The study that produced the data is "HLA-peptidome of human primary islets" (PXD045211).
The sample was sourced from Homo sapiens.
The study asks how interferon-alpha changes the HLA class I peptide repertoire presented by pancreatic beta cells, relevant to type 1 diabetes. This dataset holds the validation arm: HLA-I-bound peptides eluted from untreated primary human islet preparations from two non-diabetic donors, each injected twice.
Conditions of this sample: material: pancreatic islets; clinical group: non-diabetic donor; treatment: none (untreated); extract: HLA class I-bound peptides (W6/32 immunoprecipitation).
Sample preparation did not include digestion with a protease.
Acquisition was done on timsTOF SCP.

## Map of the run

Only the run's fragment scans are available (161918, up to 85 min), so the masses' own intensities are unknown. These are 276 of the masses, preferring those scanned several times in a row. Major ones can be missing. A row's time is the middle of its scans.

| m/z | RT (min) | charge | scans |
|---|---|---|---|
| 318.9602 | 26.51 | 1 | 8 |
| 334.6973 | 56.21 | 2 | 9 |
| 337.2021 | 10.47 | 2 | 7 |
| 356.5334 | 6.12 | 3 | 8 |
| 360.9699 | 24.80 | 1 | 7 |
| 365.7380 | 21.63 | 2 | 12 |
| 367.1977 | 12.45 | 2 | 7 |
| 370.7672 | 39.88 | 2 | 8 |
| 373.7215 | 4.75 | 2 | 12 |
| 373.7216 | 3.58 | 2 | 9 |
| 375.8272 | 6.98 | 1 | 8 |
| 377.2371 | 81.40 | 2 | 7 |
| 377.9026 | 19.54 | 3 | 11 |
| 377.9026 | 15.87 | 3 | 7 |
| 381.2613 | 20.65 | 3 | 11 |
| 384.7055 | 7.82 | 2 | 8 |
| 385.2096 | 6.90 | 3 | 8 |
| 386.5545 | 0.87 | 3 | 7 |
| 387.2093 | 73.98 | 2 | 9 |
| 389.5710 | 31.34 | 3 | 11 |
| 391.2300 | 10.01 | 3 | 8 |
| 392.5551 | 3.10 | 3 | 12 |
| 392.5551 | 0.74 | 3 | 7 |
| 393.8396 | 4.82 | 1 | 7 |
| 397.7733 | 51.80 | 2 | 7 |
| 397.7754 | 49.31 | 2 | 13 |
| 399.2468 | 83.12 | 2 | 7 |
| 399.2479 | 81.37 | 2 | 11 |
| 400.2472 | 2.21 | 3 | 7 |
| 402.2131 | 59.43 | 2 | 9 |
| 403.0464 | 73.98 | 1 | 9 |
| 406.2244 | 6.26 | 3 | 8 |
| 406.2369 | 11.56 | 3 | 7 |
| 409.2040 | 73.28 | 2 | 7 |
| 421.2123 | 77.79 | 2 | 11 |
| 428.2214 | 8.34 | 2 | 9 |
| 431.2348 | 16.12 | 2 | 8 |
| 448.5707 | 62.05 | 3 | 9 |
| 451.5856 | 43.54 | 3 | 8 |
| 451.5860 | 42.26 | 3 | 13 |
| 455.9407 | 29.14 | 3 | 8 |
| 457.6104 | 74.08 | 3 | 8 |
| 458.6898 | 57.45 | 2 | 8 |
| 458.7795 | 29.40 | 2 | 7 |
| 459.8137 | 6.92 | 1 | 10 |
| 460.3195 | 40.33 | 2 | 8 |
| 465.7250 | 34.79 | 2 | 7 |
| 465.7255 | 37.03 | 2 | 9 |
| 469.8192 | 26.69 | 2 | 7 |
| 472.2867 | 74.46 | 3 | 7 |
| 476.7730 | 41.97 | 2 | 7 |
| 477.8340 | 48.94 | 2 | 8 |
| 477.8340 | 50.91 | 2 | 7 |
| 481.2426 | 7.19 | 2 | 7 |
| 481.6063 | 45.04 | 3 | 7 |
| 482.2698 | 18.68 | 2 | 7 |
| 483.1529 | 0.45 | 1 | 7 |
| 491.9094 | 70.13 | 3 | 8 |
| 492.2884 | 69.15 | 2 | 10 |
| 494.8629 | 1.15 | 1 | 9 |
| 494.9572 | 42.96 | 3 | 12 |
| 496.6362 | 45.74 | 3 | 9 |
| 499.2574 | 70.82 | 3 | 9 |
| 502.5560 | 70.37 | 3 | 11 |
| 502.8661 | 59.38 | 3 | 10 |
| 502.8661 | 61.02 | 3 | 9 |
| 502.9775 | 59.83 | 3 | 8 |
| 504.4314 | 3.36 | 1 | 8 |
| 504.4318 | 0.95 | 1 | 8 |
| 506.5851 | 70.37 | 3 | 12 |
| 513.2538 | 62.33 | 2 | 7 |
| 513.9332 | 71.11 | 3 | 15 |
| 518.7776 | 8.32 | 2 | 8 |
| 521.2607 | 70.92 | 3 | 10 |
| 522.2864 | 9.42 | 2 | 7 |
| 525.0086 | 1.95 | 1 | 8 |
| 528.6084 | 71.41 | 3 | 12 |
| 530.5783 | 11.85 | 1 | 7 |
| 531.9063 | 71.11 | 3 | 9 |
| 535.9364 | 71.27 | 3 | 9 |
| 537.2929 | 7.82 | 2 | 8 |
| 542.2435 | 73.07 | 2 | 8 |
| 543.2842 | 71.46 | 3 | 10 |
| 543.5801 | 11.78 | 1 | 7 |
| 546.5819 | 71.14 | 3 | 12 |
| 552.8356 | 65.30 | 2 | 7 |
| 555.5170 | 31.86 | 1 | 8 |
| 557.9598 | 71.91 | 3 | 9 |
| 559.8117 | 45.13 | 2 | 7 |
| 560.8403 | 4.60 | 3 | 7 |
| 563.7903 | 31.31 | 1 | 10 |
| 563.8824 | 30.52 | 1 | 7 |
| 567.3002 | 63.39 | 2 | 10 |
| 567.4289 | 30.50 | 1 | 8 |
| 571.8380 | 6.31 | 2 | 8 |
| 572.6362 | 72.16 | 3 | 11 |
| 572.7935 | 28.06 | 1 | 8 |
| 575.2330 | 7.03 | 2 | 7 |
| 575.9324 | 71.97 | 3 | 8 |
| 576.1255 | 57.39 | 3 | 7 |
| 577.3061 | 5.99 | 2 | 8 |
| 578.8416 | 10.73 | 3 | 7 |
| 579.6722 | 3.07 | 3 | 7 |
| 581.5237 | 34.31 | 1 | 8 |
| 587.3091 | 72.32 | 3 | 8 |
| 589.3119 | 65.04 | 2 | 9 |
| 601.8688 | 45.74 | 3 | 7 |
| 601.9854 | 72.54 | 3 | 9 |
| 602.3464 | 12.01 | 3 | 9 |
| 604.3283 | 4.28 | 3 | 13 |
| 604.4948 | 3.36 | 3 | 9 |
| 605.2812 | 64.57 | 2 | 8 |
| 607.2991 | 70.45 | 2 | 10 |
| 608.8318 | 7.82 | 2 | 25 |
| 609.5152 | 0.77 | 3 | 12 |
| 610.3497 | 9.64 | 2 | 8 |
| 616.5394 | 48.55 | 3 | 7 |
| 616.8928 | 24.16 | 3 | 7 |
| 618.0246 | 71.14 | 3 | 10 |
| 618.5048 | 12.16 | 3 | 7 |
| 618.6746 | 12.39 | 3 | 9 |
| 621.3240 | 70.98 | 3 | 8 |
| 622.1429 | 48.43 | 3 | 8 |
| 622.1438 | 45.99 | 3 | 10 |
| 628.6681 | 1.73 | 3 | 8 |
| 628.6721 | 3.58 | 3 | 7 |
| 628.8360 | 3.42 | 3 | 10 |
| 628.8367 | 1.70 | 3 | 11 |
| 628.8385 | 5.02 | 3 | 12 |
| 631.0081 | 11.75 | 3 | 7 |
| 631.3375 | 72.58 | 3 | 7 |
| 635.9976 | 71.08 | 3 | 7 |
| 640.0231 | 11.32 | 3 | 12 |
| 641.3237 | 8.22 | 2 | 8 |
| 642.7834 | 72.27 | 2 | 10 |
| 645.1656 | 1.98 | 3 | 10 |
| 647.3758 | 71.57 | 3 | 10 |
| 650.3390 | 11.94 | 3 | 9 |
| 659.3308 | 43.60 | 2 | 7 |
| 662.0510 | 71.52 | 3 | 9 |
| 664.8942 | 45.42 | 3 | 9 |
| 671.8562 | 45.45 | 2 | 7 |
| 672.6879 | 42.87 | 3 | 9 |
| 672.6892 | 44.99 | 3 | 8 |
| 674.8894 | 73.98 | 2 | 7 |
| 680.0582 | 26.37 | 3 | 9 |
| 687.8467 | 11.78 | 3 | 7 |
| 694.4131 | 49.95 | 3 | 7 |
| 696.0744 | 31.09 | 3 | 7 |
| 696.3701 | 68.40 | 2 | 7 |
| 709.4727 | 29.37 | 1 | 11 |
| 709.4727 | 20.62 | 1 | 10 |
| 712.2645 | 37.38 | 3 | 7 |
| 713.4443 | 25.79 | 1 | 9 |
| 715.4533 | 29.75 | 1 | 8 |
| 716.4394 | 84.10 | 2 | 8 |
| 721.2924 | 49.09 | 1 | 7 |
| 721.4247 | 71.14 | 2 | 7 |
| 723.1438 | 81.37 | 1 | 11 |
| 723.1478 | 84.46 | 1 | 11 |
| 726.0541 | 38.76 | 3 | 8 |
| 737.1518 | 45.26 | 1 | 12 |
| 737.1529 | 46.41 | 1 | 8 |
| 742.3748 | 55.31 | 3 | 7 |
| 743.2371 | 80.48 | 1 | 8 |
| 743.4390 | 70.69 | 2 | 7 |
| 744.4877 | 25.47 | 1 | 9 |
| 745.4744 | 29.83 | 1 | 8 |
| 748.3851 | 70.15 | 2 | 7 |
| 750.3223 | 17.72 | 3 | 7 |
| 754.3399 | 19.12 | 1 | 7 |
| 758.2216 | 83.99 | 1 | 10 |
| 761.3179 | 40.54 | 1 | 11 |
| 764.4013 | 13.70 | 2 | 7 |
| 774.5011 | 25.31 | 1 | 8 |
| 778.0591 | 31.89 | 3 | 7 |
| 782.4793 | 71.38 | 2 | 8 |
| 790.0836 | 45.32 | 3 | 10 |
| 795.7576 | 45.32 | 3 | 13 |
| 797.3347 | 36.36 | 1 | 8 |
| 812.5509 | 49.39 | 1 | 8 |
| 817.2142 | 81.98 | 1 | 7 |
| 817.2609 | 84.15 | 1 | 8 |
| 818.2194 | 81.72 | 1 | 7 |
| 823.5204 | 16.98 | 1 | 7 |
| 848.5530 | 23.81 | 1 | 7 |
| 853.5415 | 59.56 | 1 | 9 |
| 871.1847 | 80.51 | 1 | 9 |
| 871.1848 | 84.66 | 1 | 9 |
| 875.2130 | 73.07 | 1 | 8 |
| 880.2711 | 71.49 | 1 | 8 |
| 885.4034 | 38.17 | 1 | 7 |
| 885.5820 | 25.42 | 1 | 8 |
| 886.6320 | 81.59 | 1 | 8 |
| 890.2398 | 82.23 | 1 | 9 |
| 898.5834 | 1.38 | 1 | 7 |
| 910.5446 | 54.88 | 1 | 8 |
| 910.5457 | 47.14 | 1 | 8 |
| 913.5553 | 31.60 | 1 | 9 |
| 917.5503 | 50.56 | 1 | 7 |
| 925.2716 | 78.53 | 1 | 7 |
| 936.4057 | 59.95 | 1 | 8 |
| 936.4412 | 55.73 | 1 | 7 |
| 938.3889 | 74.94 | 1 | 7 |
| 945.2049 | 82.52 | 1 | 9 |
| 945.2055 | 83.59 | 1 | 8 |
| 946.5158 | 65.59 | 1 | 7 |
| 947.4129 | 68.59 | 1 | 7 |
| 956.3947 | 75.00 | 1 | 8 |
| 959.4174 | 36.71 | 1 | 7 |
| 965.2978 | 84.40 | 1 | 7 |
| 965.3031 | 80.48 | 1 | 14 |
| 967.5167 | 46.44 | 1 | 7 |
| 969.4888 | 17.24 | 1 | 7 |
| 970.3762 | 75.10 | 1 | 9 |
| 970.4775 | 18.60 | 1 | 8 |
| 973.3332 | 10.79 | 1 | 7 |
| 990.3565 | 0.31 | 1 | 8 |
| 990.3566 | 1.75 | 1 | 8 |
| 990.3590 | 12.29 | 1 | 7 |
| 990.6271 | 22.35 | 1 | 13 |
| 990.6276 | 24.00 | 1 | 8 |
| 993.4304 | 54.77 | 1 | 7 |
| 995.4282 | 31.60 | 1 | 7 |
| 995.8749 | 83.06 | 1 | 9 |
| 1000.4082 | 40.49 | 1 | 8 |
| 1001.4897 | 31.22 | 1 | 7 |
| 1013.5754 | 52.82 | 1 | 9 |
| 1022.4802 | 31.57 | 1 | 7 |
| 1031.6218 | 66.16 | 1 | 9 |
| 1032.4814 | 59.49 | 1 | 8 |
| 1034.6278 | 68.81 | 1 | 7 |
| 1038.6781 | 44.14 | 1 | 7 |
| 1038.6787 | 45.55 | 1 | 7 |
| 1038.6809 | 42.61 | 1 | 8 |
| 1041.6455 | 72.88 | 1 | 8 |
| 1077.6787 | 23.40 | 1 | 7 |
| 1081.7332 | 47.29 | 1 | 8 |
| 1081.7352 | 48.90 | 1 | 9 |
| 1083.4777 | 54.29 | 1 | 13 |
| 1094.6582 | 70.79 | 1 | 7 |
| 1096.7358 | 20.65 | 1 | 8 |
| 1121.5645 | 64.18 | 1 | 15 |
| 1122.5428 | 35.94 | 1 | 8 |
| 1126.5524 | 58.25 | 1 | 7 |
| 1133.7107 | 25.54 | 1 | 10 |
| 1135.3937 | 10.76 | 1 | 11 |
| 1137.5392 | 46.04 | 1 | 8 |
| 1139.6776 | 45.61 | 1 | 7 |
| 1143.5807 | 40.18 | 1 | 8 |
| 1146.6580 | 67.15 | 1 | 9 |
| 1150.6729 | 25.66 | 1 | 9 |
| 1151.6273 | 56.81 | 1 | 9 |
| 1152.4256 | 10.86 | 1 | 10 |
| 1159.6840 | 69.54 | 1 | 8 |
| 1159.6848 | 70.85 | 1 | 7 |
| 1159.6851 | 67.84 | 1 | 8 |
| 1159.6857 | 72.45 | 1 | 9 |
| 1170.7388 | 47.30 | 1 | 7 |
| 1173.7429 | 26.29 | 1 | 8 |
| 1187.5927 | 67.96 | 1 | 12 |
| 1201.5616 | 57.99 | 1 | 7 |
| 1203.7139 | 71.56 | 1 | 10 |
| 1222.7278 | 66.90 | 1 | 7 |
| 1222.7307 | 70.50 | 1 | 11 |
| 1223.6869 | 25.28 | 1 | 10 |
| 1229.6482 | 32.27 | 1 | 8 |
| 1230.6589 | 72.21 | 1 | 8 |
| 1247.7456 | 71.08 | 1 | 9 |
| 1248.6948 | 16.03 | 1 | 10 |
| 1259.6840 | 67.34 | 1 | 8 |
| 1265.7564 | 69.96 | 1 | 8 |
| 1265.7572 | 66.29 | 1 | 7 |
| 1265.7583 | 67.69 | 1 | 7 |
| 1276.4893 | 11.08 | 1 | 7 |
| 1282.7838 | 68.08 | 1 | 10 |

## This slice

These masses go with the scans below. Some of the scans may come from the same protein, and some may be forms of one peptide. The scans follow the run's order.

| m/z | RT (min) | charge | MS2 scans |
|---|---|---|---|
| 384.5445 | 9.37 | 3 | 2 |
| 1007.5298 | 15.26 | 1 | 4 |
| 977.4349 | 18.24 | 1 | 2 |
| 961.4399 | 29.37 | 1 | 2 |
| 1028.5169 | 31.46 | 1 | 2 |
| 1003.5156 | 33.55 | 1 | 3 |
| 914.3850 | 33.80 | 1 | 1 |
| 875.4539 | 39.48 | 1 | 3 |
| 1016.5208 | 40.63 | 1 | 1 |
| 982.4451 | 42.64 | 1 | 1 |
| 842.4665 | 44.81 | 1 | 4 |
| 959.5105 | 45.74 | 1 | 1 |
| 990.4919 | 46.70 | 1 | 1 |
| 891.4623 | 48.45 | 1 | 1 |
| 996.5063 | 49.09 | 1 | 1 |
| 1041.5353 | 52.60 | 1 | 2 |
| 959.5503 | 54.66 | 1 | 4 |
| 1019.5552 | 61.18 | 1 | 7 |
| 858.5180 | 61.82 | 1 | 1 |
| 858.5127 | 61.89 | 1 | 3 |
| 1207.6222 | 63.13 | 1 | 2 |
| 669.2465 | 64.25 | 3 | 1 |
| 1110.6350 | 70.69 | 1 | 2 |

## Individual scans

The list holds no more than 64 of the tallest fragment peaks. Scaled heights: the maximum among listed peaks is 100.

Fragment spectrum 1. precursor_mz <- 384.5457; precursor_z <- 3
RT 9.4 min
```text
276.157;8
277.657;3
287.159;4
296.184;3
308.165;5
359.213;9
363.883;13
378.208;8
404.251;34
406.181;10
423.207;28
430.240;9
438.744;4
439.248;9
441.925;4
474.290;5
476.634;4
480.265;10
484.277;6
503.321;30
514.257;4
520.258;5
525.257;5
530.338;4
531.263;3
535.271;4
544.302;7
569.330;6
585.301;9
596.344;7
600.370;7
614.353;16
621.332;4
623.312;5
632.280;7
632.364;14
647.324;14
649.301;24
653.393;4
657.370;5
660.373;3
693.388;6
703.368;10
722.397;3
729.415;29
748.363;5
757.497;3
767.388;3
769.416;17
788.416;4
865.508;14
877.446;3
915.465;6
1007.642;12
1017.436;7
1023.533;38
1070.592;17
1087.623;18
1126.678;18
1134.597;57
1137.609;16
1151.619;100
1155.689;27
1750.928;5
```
Assignments: y2 at 276.157, y5-NH3^2 at 308.165, b3-CH4SO at 359.213, y3 at 404.251, b3-NH3 at 406.181, b3 at 423.207, y7-NH3^2 at 430.240, b7^2 at 438.744, y4 at 503.321, b4 at 520.258, b5-CH4SO at 585.301, y5-H2O at 614.353, b5-NH3 at 632.280, y5 at 632.364, b5 at 649.301, y6 at 729.415, b6 at 748.363, y8 at 1023.533, precursor at 1151.619
ID: KM[Oxidation]FPEVKEK (99%)
Source protein: Glutamate decarboxylase 2 (GAD2, Q05329)

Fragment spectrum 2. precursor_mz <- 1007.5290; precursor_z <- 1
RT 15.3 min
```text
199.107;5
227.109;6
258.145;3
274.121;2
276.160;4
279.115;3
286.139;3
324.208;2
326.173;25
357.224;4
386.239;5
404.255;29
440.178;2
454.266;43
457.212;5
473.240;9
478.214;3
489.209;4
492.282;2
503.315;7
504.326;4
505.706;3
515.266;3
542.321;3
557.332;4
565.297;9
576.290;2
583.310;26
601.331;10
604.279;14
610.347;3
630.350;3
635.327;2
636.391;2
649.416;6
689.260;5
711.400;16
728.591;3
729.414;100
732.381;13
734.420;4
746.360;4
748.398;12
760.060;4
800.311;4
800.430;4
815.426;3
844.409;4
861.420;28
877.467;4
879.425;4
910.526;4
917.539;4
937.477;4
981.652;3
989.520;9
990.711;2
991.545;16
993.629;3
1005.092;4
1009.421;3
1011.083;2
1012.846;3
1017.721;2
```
Compared with scan 1, the neutral mass is about 144.09 Da lighter. Recurring here: that scan's y2, y3, y4 and y6. Shifted by that mass: that scan's b3 to 279.115 (b2 here), b6 to 604.279 (b5 here).
Assignments: y2-H2O at 258.145, y2 at 276.160, b2 at 279.115, internal PEV at 326.173, y3-H2O at 386.239, y3 at 404.255, internal PEVK at 454.266, internal FPEV at 473.240, y4 at 503.315, y4+i at 504.326, a5 at 576.290, internal PEVKE at 583.310, b5 at 604.279, y6-H2O at 711.400, y6 at 729.414, b6 at 732.381, b7-NH3 at 844.409, b7 at 861.420, precursor-H2O at 989.520
ID: MFPEVKEK (99%)
Source protein: Glutamate decarboxylase 2 (GAD2, Q05329)

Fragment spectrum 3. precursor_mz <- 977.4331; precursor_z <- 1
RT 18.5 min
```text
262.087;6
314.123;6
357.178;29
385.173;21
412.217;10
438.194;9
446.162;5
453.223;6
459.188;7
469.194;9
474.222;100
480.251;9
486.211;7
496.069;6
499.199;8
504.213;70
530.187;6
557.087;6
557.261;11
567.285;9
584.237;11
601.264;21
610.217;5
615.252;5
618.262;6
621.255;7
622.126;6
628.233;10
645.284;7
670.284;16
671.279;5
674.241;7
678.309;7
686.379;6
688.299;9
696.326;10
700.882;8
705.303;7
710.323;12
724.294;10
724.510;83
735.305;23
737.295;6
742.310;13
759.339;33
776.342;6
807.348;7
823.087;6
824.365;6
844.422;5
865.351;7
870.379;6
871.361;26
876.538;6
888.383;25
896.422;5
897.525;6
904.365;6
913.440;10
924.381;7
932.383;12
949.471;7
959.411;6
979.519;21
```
Assignments: internal NM[Oxidation] at 262.087, b3 at 357.178, internal PSAE at 385.173, y5 at 474.222, b4-H2O at 486.211, b4 at 504.213, y6-CH4SO at 557.261, b5-NH3 at 584.237, b5 at 601.264, y6 at 621.255, b6-H2O at 670.284, b6-NH3 at 671.279, b6 at 688.299, y7 at 735.305, b7-NH3 at 742.310, b7 at 759.339, b8-H2O at 870.379, b8-NH3 at 871.361, b8 at 888.383, precursor-CH4SO at 913.440, precursor-H2O at 959.411
ID: LENM[Oxidation]PSAEA (99%)
Source protein: Dynactin subunit 4 (DCTN4, Q9UJW0)

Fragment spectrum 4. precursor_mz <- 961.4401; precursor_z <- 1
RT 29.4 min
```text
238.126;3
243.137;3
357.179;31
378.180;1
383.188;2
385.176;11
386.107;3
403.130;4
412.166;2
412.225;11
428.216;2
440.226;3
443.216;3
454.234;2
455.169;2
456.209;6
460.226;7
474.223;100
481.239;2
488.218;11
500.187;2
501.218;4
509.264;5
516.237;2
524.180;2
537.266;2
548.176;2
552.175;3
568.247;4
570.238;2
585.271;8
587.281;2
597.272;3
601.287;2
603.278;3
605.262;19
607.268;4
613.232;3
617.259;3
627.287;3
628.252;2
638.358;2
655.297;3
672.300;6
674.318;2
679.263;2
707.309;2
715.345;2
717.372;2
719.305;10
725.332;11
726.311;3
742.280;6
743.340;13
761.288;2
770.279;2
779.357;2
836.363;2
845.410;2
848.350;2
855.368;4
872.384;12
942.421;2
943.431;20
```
Compared with scan 3, this peptide measures about 15.99 Da lighter. The peaks in common include that scan's b3 and y5. Moved by the same mass: scan 3's b4 to 488.218, b5 to 585.271, b6 to 672.300, b7 to 743.340, b8 to 872.384.
Assignments: b2 at 243.137, b3 at 357.179, internal PSAE at 385.176, y5-H2O at 456.209, a4 at 460.226, y5 at 474.223, b4 at 488.218, b5-NH3 at 568.247, b5 at 585.271, y6 at 605.262, b6 at 672.300, a7 at 715.345, y7 at 719.305, b7-H2O at 725.332, b7-NH3 at 726.311, b7 at 743.340, y8 at 848.350, b8-NH3 at 855.368, b8 at 872.384, precursor-H2O at 943.431
ID: LENMPSAEA (99%)
Source protein: Dynactin subunit 4 (DCTN4, Q9UJW0)

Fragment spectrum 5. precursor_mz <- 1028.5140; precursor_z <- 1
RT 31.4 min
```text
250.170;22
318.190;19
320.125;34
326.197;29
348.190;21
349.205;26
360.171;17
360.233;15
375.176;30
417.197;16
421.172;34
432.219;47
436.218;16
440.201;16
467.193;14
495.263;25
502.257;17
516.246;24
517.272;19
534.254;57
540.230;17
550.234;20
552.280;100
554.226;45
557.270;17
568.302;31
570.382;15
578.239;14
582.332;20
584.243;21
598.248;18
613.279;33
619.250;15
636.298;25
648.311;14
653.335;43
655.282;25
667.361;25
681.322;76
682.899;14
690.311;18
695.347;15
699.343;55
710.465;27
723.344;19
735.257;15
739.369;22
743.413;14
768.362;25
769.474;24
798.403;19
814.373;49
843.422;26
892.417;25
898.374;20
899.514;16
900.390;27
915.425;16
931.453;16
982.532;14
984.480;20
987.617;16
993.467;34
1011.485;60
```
Assignments: internal DFG at 320.125, y3 at 348.190, internal TDFG at 421.172, internal DFGF at 467.193, y4 at 495.263, b5-H2O at 516.246, b5 at 534.254, y5 at 552.280, a6 at 653.335, b6 at 681.322, y6 at 699.343, b7 at 768.362, y7 at 814.373, y8-NH3 at 898.374, y8 at 915.425, precursor-NH3 at 1011.485
ID: LTDFGFSNK (99%)
Source protein: SNF-related serine/threonine-protein kinase (SNRK, Q9NRH2)

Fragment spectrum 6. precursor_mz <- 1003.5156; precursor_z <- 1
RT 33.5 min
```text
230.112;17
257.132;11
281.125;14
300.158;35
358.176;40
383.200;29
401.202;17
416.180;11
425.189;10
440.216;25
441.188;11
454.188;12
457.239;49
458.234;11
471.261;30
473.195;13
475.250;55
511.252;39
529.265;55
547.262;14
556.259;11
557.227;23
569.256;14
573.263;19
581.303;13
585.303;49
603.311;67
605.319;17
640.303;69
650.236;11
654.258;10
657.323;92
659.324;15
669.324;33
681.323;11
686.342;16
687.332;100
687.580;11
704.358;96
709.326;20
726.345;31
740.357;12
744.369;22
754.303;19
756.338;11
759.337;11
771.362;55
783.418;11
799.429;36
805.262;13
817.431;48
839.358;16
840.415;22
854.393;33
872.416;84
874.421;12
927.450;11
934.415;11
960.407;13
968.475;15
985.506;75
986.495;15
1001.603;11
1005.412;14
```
Assignments: internal TQ at 230.112, b3 at 300.158, internal TQQ at 358.176, b4-H2O at 383.200, b4 at 401.202, y4-H2O at 457.239, y4-NH3 at 458.234, internal ITQQ at 471.261, y4 at 475.250, b5-H2O at 511.252, b5 at 529.265, y5-H2O at 585.303, y5 at 603.311, b6-NH3 at 640.303, b6 at 657.323, y6-H2O at 686.342, y6-NH3 at 687.332, y6 at 704.358, b7 at 771.362, y7-H2O at 799.429, y7 at 817.431, b8-H2O at 854.393, b8 at 872.416, precursor-H2O at 985.506, precursor-NH3 at 986.495
ID: DAITQQNTI (99%)
Source protein: PRKC apoptosis WT1 regulator protein (PAWR, Q96IZ0)

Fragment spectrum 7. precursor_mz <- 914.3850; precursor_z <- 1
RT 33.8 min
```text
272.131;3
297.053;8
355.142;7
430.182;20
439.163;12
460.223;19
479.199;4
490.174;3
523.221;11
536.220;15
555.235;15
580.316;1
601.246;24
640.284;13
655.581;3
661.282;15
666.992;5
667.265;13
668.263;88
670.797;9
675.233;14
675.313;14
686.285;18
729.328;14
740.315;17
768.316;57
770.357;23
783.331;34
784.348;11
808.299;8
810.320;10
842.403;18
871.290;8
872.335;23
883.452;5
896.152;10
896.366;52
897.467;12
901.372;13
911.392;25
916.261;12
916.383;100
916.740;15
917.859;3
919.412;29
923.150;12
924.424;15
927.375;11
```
Assignments: internal YSGM at 439.163, b4 at 479.199, y6 at 523.221, b5 at 536.220, b6 at 667.265, y7 at 686.285, a7 at 740.315, b7 at 768.316, y8 at 783.331, precursor-H2O at 896.366
ID: MPYSGMTGA (99%)
Source protein: Tyrosine-protein kinase FRK (FRK, P42685)

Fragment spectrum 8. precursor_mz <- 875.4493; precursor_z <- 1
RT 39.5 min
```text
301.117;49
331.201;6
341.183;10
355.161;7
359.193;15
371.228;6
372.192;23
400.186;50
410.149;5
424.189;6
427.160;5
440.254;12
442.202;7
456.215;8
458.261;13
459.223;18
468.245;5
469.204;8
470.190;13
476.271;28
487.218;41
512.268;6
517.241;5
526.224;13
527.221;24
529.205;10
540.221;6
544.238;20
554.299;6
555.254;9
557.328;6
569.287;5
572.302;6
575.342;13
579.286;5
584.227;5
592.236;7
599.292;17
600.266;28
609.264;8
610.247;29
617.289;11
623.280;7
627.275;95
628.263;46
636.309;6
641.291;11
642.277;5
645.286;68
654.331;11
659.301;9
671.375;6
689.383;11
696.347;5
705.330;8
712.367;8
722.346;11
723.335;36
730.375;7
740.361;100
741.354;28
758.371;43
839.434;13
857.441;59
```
Assignments: b3 at 301.117, internal SGTL at 359.193, y4-H2O at 371.228, a4 at 372.192, b4 at 400.186, y5-H2O at 458.261, a5 at 459.223, b5-H2O at 469.204, b5-NH3 at 470.190, y5 at 476.271, b5 at 487.218, b6-H2O at 526.224, b6-NH3 at 527.221, b6 at 544.238, y6-H2O at 557.328, y6 at 575.342, a7 at 617.289, b7-H2O at 627.275, b7-NH3 at 628.263, b7 at 645.286, y7-H2O at 671.375, y7 at 689.383, a8 at 730.375, b8-H2O at 740.361, b8-NH3 at 741.354, b8 at 758.371, precursor-H2O at 857.441
ID: DANVSGTLV (99%)
Source protein: PRKC apoptosis WT1 regulator protein (PAWR, Q96IZ0)

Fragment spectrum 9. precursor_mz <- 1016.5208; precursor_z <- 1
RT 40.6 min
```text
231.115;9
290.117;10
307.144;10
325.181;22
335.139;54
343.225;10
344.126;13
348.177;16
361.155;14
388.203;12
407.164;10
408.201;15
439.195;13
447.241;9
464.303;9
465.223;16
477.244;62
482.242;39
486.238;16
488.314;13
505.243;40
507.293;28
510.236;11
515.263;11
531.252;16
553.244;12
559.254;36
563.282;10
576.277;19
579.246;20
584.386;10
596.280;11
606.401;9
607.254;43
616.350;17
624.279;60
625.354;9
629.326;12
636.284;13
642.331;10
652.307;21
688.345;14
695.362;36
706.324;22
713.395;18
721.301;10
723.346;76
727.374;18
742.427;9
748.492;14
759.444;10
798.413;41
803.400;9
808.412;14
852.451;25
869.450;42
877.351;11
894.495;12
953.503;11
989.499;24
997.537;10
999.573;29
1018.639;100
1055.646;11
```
Assignments: internal GYN at 335.139, a5 at 482.242, y4 at 507.293, b5 at 510.236, a6 at 596.280, b6-NH3 at 607.254, b6 at 624.279, b7-NH3 at 706.324, b7 at 723.346, y6 at 727.374, y7 at 798.413, y8 at 869.450
ID: FAAGYNVKF (99%)
Source protein: Phospholipid hydroperoxide glutathione peroxidase GPX4 (GPX4, P36969)

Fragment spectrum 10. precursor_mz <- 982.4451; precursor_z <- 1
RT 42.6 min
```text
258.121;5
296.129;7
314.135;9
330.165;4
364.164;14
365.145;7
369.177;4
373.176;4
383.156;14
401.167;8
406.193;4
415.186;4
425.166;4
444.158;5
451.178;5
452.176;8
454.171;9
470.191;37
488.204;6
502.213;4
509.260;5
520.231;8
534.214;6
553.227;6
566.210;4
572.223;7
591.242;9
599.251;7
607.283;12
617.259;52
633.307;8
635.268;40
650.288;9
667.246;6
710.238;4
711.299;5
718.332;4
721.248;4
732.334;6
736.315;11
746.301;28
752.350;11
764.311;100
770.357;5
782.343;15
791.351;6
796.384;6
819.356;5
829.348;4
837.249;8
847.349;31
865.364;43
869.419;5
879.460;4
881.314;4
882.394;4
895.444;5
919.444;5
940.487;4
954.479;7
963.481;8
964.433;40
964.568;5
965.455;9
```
Assignments: b3 at 314.135, y3-H2O at 330.165, a4 at 373.176, b4-H2O at 383.156, b4 at 401.167, internal SSFE at 451.178, b5-H2O at 470.191, b5 at 488.204, b6-H2O at 617.259, b6 at 635.268, a7 at 736.315, b7-H2O at 746.301, y7-H2O at 752.350, b7 at 764.311, y7 at 770.357, b8-H2O at 847.349, b8 at 865.364, precursor-H2O at 964.433
ID: DPTSSFETV (99%)
Source protein: Cyclic AMP-dependent transcription factor ATF-6 beta (ATF6B, Q99941)

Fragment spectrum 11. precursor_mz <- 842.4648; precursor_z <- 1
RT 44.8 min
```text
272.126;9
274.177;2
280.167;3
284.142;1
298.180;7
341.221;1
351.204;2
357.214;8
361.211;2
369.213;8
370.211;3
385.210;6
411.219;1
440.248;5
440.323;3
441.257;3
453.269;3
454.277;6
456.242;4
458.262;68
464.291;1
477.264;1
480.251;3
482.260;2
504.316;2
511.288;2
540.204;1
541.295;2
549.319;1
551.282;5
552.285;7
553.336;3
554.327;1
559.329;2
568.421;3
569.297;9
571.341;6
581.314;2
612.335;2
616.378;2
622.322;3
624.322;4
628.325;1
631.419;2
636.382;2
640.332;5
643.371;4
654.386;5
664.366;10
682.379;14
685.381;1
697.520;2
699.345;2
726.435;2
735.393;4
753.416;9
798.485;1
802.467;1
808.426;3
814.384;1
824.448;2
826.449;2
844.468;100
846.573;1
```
Assignments: b3 at 272.126, y3 at 274.177, internal LPS-H2O at 280.167, internal LPS at 298.180, a4 at 357.214, y4 at 361.211, internal ALPS at 369.213, internal ALPS+i at 370.211, b4 at 385.210, internal EALP at 411.219, y5-H2O at 440.248, y5-H2O+i at 441.257, y5 at 458.262, b5 at 482.260, a6 at 541.295, b6-H2O at 551.282, y6-H2O at 553.336, b6 at 569.297, y6 at 571.341, a7 at 654.386, b7-H2O at 664.366, b7 at 682.379, b8-H2O at 735.393, b8 at 753.416, precursor-H2O at 824.448
ID: AEALPSLAA (99%)
Source protein: MHC class II transactivator (CIITA, P33076)

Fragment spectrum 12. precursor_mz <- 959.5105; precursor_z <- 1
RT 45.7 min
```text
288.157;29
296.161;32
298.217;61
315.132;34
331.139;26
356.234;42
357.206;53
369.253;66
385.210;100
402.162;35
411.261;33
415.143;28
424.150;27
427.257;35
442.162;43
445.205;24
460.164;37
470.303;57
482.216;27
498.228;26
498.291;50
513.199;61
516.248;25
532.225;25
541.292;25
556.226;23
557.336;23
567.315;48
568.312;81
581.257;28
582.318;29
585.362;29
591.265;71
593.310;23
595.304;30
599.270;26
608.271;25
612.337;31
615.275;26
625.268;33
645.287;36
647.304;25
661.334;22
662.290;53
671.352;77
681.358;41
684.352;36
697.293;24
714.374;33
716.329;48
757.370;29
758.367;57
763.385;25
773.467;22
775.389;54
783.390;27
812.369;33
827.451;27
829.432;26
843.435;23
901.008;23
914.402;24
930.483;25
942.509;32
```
Assignments: b3 at 298.217, internal AEN at 315.132, b4 at 369.253, internal AENS at 402.162, internal LLAE at 427.257, y4-NH3 at 445.205, internal ENSE at 460.164, a5 at 470.303, b5 at 498.291, y5 at 591.265, b6-NH3 at 595.304, b6 at 612.337, y6-NH3 at 645.287, y6 at 662.290, b7-H2O at 681.358, y7-H2O at 757.370, y7-NH3 at 758.367, y7 at 775.389
ID: ALLAENSEL (99%)
Source protein: Cyclic AMP-dependent transcription factor ATF-6 beta (ATF6B, Q99941)

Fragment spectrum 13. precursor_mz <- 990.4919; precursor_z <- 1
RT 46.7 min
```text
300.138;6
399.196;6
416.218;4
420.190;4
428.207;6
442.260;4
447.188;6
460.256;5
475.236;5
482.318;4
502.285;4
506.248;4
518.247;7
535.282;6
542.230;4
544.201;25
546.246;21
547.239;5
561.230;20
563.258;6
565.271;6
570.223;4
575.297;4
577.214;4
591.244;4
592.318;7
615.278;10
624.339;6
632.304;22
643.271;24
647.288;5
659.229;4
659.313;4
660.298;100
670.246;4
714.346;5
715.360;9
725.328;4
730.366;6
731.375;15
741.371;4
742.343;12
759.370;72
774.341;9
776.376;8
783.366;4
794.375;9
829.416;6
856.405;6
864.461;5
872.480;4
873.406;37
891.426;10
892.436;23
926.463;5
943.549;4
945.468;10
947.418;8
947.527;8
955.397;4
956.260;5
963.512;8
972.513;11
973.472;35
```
Assignments: b4 at 399.196, y4-NH3 at 428.207, internal PSDF at 447.188, internal FNVN at 475.236, b5 at 546.246, internal PSDFN at 561.230, y5-NH3 at 575.297, y5 at 592.318, a6 at 632.304, b6-NH3 at 643.271, b6 at 660.298, a7 at 731.375, b7-H2O at 741.371, b7-NH3 at 742.343, b7 at 759.370, y7-H2O at 776.376, y7 at 794.375, b8-NH3 at 856.405, b8 at 873.406, y8 at 891.426, precursor-H2O at 972.513, precursor-NH3 at 973.472
ID: VPSDFNVNV (95%)
Source protein: Keratin, type I cytoskeletal 23 (KRT23, Q9C075) (or a close relative), a common contaminant

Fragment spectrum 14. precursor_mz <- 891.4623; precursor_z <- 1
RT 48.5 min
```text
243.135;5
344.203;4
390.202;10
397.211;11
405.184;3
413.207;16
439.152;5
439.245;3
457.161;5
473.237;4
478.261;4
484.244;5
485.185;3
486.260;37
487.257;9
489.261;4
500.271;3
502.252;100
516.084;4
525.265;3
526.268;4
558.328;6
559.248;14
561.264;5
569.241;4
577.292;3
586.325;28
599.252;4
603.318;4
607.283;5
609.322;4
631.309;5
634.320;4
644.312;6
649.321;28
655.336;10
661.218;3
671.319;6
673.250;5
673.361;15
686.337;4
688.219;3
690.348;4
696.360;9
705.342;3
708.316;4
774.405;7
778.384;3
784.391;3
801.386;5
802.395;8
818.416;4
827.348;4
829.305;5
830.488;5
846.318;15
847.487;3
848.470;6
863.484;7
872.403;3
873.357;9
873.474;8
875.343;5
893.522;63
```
Assignments: b2 at 243.135, internal FPV at 344.203, b3 at 390.202, internal PVSE at 413.207, internal EFPV at 473.237, y5-H2O at 484.244, b4 at 487.257, y5 at 502.252, a5 at 558.328, b5 at 586.325, y6-H2O at 631.309, y6 at 649.321, b6-H2O at 655.336, b6 at 673.361, a7 at 774.405, b7-H2O at 784.391, b7 at 802.395
ID: IEFPVSEA (99%)
Source protein: Integrin beta-3 (ITGB3, P05106)

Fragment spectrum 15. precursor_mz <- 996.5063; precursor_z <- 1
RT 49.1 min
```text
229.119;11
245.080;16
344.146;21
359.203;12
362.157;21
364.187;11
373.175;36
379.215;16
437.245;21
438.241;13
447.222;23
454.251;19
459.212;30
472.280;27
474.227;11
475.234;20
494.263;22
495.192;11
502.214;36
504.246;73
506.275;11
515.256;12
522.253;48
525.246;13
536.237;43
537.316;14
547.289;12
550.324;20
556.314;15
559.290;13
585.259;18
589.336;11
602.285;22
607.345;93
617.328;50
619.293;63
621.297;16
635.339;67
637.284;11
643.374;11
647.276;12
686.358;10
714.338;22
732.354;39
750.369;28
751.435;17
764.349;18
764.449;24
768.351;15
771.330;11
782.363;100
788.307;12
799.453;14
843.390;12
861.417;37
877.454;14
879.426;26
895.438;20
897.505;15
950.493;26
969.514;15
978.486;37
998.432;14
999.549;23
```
Assignments: y2-H2O at 229.119, internal DE at 245.080, y3-H2O at 344.146, y3 at 362.157, internal LYS at 364.187, internal SGLD at 373.175, b4-H2O at 447.222, y4 at 475.234, a5 at 494.263, b5-H2O at 504.246, b5 at 522.253, a6 at 607.345, b6-H2O at 617.328, y6 at 619.293, b6 at 635.339, b7-H2O at 732.354, b7 at 750.369, y7-H2O at 764.349, y7 at 782.363, b8-H2O at 861.417, b8 at 879.426, y8 at 895.438, precursor-H2O at 978.486
ID: TLYSGLDEV (99%)
Source protein: Cyclic AMP-dependent transcription factor ATF-6 beta (ATF6B, Q99941)

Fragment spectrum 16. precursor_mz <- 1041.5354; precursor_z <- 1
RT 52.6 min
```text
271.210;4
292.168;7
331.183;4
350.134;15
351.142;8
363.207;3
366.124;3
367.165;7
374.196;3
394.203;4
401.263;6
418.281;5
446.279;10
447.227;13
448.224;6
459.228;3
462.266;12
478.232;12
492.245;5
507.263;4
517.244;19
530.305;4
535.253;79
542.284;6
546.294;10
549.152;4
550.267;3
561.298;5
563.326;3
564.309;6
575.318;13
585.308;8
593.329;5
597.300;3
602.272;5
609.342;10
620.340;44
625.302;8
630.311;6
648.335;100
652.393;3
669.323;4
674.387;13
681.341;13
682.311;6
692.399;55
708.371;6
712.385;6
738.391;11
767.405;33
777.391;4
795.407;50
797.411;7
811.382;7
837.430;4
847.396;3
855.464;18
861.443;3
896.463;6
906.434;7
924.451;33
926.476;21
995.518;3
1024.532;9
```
Assignments: internal YK at 292.168, b3 at 350.134, b3+i at 351.142, internal AYK at 363.207, y3 at 394.203, internal KGLF at 446.279, internal GLFE at 447.227, internal GLFE+i at 448.224, internal YKGL at 462.266, b4 at 478.232, a5 at 507.263, b5-H2O at 517.244, b5 at 535.253, y5-H2O at 546.294, y5 at 564.309, a6 at 620.340, b6 at 648.335, y6-H2O at 674.387, y6 at 692.399, a7 at 767.405, b7-H2O at 777.391, b7 at 795.407, y7 at 855.464, a8 at 896.463, b8-H2O at 906.434, b8 at 924.451
ID: DAYKGLFEV (99%)
Source protein: Adipocyte plasma membrane-associated protein (APMAP, Q9HDC9)

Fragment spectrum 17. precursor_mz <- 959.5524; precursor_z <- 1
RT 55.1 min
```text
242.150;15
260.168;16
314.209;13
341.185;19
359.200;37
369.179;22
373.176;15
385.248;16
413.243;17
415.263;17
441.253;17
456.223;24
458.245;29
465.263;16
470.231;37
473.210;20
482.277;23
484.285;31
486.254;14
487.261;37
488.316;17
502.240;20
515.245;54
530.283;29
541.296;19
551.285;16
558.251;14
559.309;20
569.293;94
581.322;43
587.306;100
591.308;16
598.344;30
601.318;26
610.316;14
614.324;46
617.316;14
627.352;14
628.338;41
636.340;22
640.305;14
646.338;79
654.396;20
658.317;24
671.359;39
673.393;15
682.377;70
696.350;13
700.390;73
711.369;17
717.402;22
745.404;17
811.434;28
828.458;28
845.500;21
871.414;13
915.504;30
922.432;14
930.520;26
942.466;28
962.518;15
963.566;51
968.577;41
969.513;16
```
Assignments: y2-H2O at 242.150, y2 at 260.168, b3 at 314.209, internal VTDG at 373.176, y4-NH3 at 413.243, b4 at 415.263, b5 at 530.283, a6 at 559.309, b6-H2O at 569.293, b6 at 587.306, y6-H2O at 628.338, y6 at 646.338, b7-H2O at 682.377, b7 at 700.390, y7 at 745.404, b8-NH3 at 811.434, b8 at 828.458
ID: TIVTDGIQL (95%)
Source protein: GA-binding protein subunit beta-1 (GABPB1, Q06547)

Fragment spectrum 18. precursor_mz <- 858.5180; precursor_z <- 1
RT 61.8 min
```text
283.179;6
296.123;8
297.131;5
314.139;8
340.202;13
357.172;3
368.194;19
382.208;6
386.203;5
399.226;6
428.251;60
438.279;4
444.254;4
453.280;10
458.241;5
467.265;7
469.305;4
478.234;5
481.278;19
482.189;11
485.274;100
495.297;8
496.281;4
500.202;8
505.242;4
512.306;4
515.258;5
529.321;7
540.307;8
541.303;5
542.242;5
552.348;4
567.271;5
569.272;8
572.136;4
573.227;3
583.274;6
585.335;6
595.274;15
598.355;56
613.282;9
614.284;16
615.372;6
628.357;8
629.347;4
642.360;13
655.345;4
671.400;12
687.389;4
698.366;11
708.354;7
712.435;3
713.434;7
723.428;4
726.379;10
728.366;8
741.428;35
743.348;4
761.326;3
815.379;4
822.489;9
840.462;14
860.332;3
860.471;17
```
Assignments: y5 at 428.251, y6 at 485.274, b6 at 585.335, y7 at 598.355, b7 at 642.360, a8 at 713.434, b8 at 741.428
ID: FIIGPGGVV (99%)
Source protein: GA-binding protein subunit beta-1 (GABPB1, Q06547)

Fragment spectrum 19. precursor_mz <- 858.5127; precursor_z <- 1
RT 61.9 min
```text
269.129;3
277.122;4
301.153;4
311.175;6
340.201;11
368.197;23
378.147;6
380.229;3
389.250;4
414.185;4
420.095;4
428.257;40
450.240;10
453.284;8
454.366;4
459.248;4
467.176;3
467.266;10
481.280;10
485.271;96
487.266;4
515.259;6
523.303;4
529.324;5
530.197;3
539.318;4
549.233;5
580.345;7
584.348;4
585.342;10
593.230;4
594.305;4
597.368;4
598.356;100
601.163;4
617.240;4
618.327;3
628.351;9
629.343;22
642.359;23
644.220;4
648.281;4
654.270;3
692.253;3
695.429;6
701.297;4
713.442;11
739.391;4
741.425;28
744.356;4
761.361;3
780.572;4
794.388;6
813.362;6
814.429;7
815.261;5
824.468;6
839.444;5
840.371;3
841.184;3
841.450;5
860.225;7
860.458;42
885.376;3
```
The same precursor as scan 18 and at about the same time. Shared peaks include scan 18's b6, b7, b8, y5, y6 and y7.
Assignments: internal GPGG at 269.129, internal PGGV at 311.175, y5 at 428.257, y6 at 485.271, b6 at 585.342, y7 at 598.356, b7 at 642.359, a8 at 713.442, b8 at 741.425
ID: FIIGPGGVV (99%)
Source protein: GA-binding protein subunit beta-1 (GABPB1, Q06547)

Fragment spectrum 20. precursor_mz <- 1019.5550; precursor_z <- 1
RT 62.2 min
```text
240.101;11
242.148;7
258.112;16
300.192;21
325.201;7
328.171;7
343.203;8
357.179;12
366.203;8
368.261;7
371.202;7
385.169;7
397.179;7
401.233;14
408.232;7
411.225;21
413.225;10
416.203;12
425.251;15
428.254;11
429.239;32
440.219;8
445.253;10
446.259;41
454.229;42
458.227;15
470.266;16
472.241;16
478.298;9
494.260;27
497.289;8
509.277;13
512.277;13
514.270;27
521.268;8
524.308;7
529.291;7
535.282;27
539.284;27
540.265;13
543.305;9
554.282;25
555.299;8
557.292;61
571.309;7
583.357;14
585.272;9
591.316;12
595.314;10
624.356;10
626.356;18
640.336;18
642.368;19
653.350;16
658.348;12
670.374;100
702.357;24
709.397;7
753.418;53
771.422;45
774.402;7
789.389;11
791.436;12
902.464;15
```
Assignments: internal EQ-H2O at 240.101, internal QL at 242.148, internal EQ at 258.112, b3 at 300.192, internal QLT at 343.203, internal VEQ at 357.179, a4 at 401.233, b4-H2O at 411.225, b4 at 429.239, y4-H2O at 445.253, internal LVEQ at 470.266, internal EQLT at 472.241, a5 at 529.291, b5-H2O at 539.284, b5-NH3 at 540.265, b5 at 557.292, y5 at 591.316, b6-NH3 at 653.350, b6 at 670.374, b7-H2O at 753.418, b7 at 771.422, b8 at 902.464
ID: SLVEQLTMV (99%)
Source protein: Mediator of RNA polymerase II transcription subunit 24 (MED24, O75448)

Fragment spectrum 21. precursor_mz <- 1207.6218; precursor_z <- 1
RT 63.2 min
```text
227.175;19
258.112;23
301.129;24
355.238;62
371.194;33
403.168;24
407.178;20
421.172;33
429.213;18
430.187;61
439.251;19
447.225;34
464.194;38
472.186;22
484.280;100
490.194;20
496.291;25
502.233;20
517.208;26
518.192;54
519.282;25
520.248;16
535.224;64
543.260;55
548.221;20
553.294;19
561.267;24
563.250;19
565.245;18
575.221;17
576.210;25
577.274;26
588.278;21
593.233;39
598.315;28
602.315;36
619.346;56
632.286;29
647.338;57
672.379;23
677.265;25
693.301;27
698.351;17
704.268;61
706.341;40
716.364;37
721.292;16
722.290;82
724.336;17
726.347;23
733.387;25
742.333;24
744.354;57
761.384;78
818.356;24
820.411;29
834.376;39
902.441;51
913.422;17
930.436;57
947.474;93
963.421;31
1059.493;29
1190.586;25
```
Assignments: b2 at 227.175, b3 at 355.238, internal LQE at 371.194, internal QEY-H2O at 403.168, internal QEY at 421.172, y3-H2O at 429.213, y3 at 447.225, internal YNW at 464.194, b4 at 484.280, internal QEYN at 535.224, y4-H2O at 543.260, y4 at 561.267, internal EYNW at 593.233, a5 at 619.346, b5 at 647.338, y5-H2O at 706.341, y5 at 724.336, a6 at 733.387, b6-NH3 at 744.354, b6 at 761.384, b7-NH3 at 930.436, b7 at 947.474, y7-H2O at 963.421, b8-NH3 at 1059.493, precursor-NH3 at 1190.586
ID: LLQEYNWEL (99%)
Source protein: Glutamate decarboxylase 2 (GAD2, Q05329)

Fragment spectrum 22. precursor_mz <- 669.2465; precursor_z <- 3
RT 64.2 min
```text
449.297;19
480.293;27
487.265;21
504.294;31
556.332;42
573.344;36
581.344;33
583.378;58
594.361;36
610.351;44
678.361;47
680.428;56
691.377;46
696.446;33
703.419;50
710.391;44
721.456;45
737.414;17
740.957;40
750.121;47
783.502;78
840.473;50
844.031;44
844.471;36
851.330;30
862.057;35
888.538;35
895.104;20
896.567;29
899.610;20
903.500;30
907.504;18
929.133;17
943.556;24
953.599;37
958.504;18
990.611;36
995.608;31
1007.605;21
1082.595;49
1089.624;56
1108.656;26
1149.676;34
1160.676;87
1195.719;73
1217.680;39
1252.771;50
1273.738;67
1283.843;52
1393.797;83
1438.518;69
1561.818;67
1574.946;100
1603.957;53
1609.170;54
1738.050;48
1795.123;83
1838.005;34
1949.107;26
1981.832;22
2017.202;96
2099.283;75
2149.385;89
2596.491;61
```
Assignments: nothing assigned
ID: no confident match

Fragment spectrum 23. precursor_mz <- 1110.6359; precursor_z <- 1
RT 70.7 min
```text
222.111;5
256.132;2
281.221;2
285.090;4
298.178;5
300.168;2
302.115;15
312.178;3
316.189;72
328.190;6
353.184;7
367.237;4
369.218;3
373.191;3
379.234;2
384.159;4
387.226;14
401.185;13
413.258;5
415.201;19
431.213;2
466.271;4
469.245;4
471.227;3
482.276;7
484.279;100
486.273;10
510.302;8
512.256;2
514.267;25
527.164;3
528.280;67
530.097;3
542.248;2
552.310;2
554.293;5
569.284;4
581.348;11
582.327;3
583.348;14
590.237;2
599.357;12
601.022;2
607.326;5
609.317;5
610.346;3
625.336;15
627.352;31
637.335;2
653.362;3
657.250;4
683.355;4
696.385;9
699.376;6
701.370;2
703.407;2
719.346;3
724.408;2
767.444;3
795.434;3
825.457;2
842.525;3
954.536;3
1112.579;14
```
Assignments: internal APS at 256.132, y3-H2O at 298.178, internal LW at 300.168, internal WD at 302.115, y3 at 316.189, internal PAPS at 353.184, y4-H2O at 369.218, y4 at 387.226, internal WDV at 401.185, b3 at 413.258, internal LWD at 415.201, y5-H2O at 466.271, y5 at 484.279, internal LWDV at 514.267, b4 at 528.280, y6 at 583.348, a5 at 599.357, b5 at 627.352, b6 at 724.408, a7 at 767.444, b7 at 795.434
ID: LLWDVPAPSL (99%)
Source protein: Cyclic AMP-dependent transcription factor ATF-6 beta (ATF6B, Q99941)

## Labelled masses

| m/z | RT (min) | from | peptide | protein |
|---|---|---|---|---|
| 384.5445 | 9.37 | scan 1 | KM[Oxidation]FPEVKEK | GAD2 |
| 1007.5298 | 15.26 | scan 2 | MFPEVKEK | GAD2 |
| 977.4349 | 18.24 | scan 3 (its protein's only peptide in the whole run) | LENM[Oxidation]PSAEA | DCTN4 (rests on one peptide) |
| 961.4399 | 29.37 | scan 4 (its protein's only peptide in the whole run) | LENMPSAEA | DCTN4 (rests on one peptide) |
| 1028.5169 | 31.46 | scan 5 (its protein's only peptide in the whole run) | LTDFGFSNK | SNRK (rests on one peptide) |
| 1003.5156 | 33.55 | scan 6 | DAITQQNTI | PAWR |
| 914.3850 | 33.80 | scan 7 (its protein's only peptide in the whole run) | MPYSGMTGA | FRK (rests on one peptide) |
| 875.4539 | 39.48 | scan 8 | DANVSGTLV | PAWR |
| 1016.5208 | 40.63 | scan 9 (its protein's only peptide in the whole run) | FAAGYNVKF | GPX4 (rests on one peptide) |
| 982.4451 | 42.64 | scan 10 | DPTSSFETV | ATF6B |
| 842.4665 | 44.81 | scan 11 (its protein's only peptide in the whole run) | AEALPSLAA | CIITA (rests on one peptide) |
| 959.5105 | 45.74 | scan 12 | ALLAENSEL | ATF6B |
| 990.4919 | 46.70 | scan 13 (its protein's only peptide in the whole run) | VPSDFNVNV | KRT23 (or a close relative), a contaminant (rests on one peptide) |
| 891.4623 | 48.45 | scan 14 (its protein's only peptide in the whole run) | IEFPVSEA | ITGB3 (rests on one peptide) |
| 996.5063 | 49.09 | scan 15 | TLYSGLDEV | ATF6B |
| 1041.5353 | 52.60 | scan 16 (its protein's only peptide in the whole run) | DAYKGLFEV | APMAP (rests on one peptide) |
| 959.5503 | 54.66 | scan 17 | TIVTDGIQL | GABPB1 |
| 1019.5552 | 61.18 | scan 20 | SLVEQLTMV | MED24 |
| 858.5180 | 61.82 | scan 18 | FIIGPGGVV | GABPB1 |
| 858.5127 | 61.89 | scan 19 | FIIGPGGVV | GABPB1 |
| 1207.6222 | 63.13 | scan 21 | LLQEYNWEL | GAD2 |
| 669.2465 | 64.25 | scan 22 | not assigned | - |
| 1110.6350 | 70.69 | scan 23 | LLWDVPAPSL | ATF6B |

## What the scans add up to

- Scans 1, 2 and 21: 3 peptides of Glutamate decarboxylase 2 (GAD2, Q05329). These scans cover residues 141-149 and 257-265 of its 585 residues.
- Scans 6 and 8: 2 peptides of PRKC apoptosis WT1 regulator protein (PAWR, Q96IZ0). These scans cover residues 191-199 and 255-263 of its 340 residues.
- Scans 10, 12, 15 and 23: 4 peptides of Cyclic AMP-dependent transcription factor ATF-6 beta (ATF6B, Q99941). These scans cover residues 33-41, 139-147, 209-218 and 380-388 of its 703 residues.
- Scans 17, 18 and 19: 2 peptides of GA-binding protein subunit beta-1 (GABPB1, Q06547). These scans cover residues 183-191 and 274-282 of its 395 residues.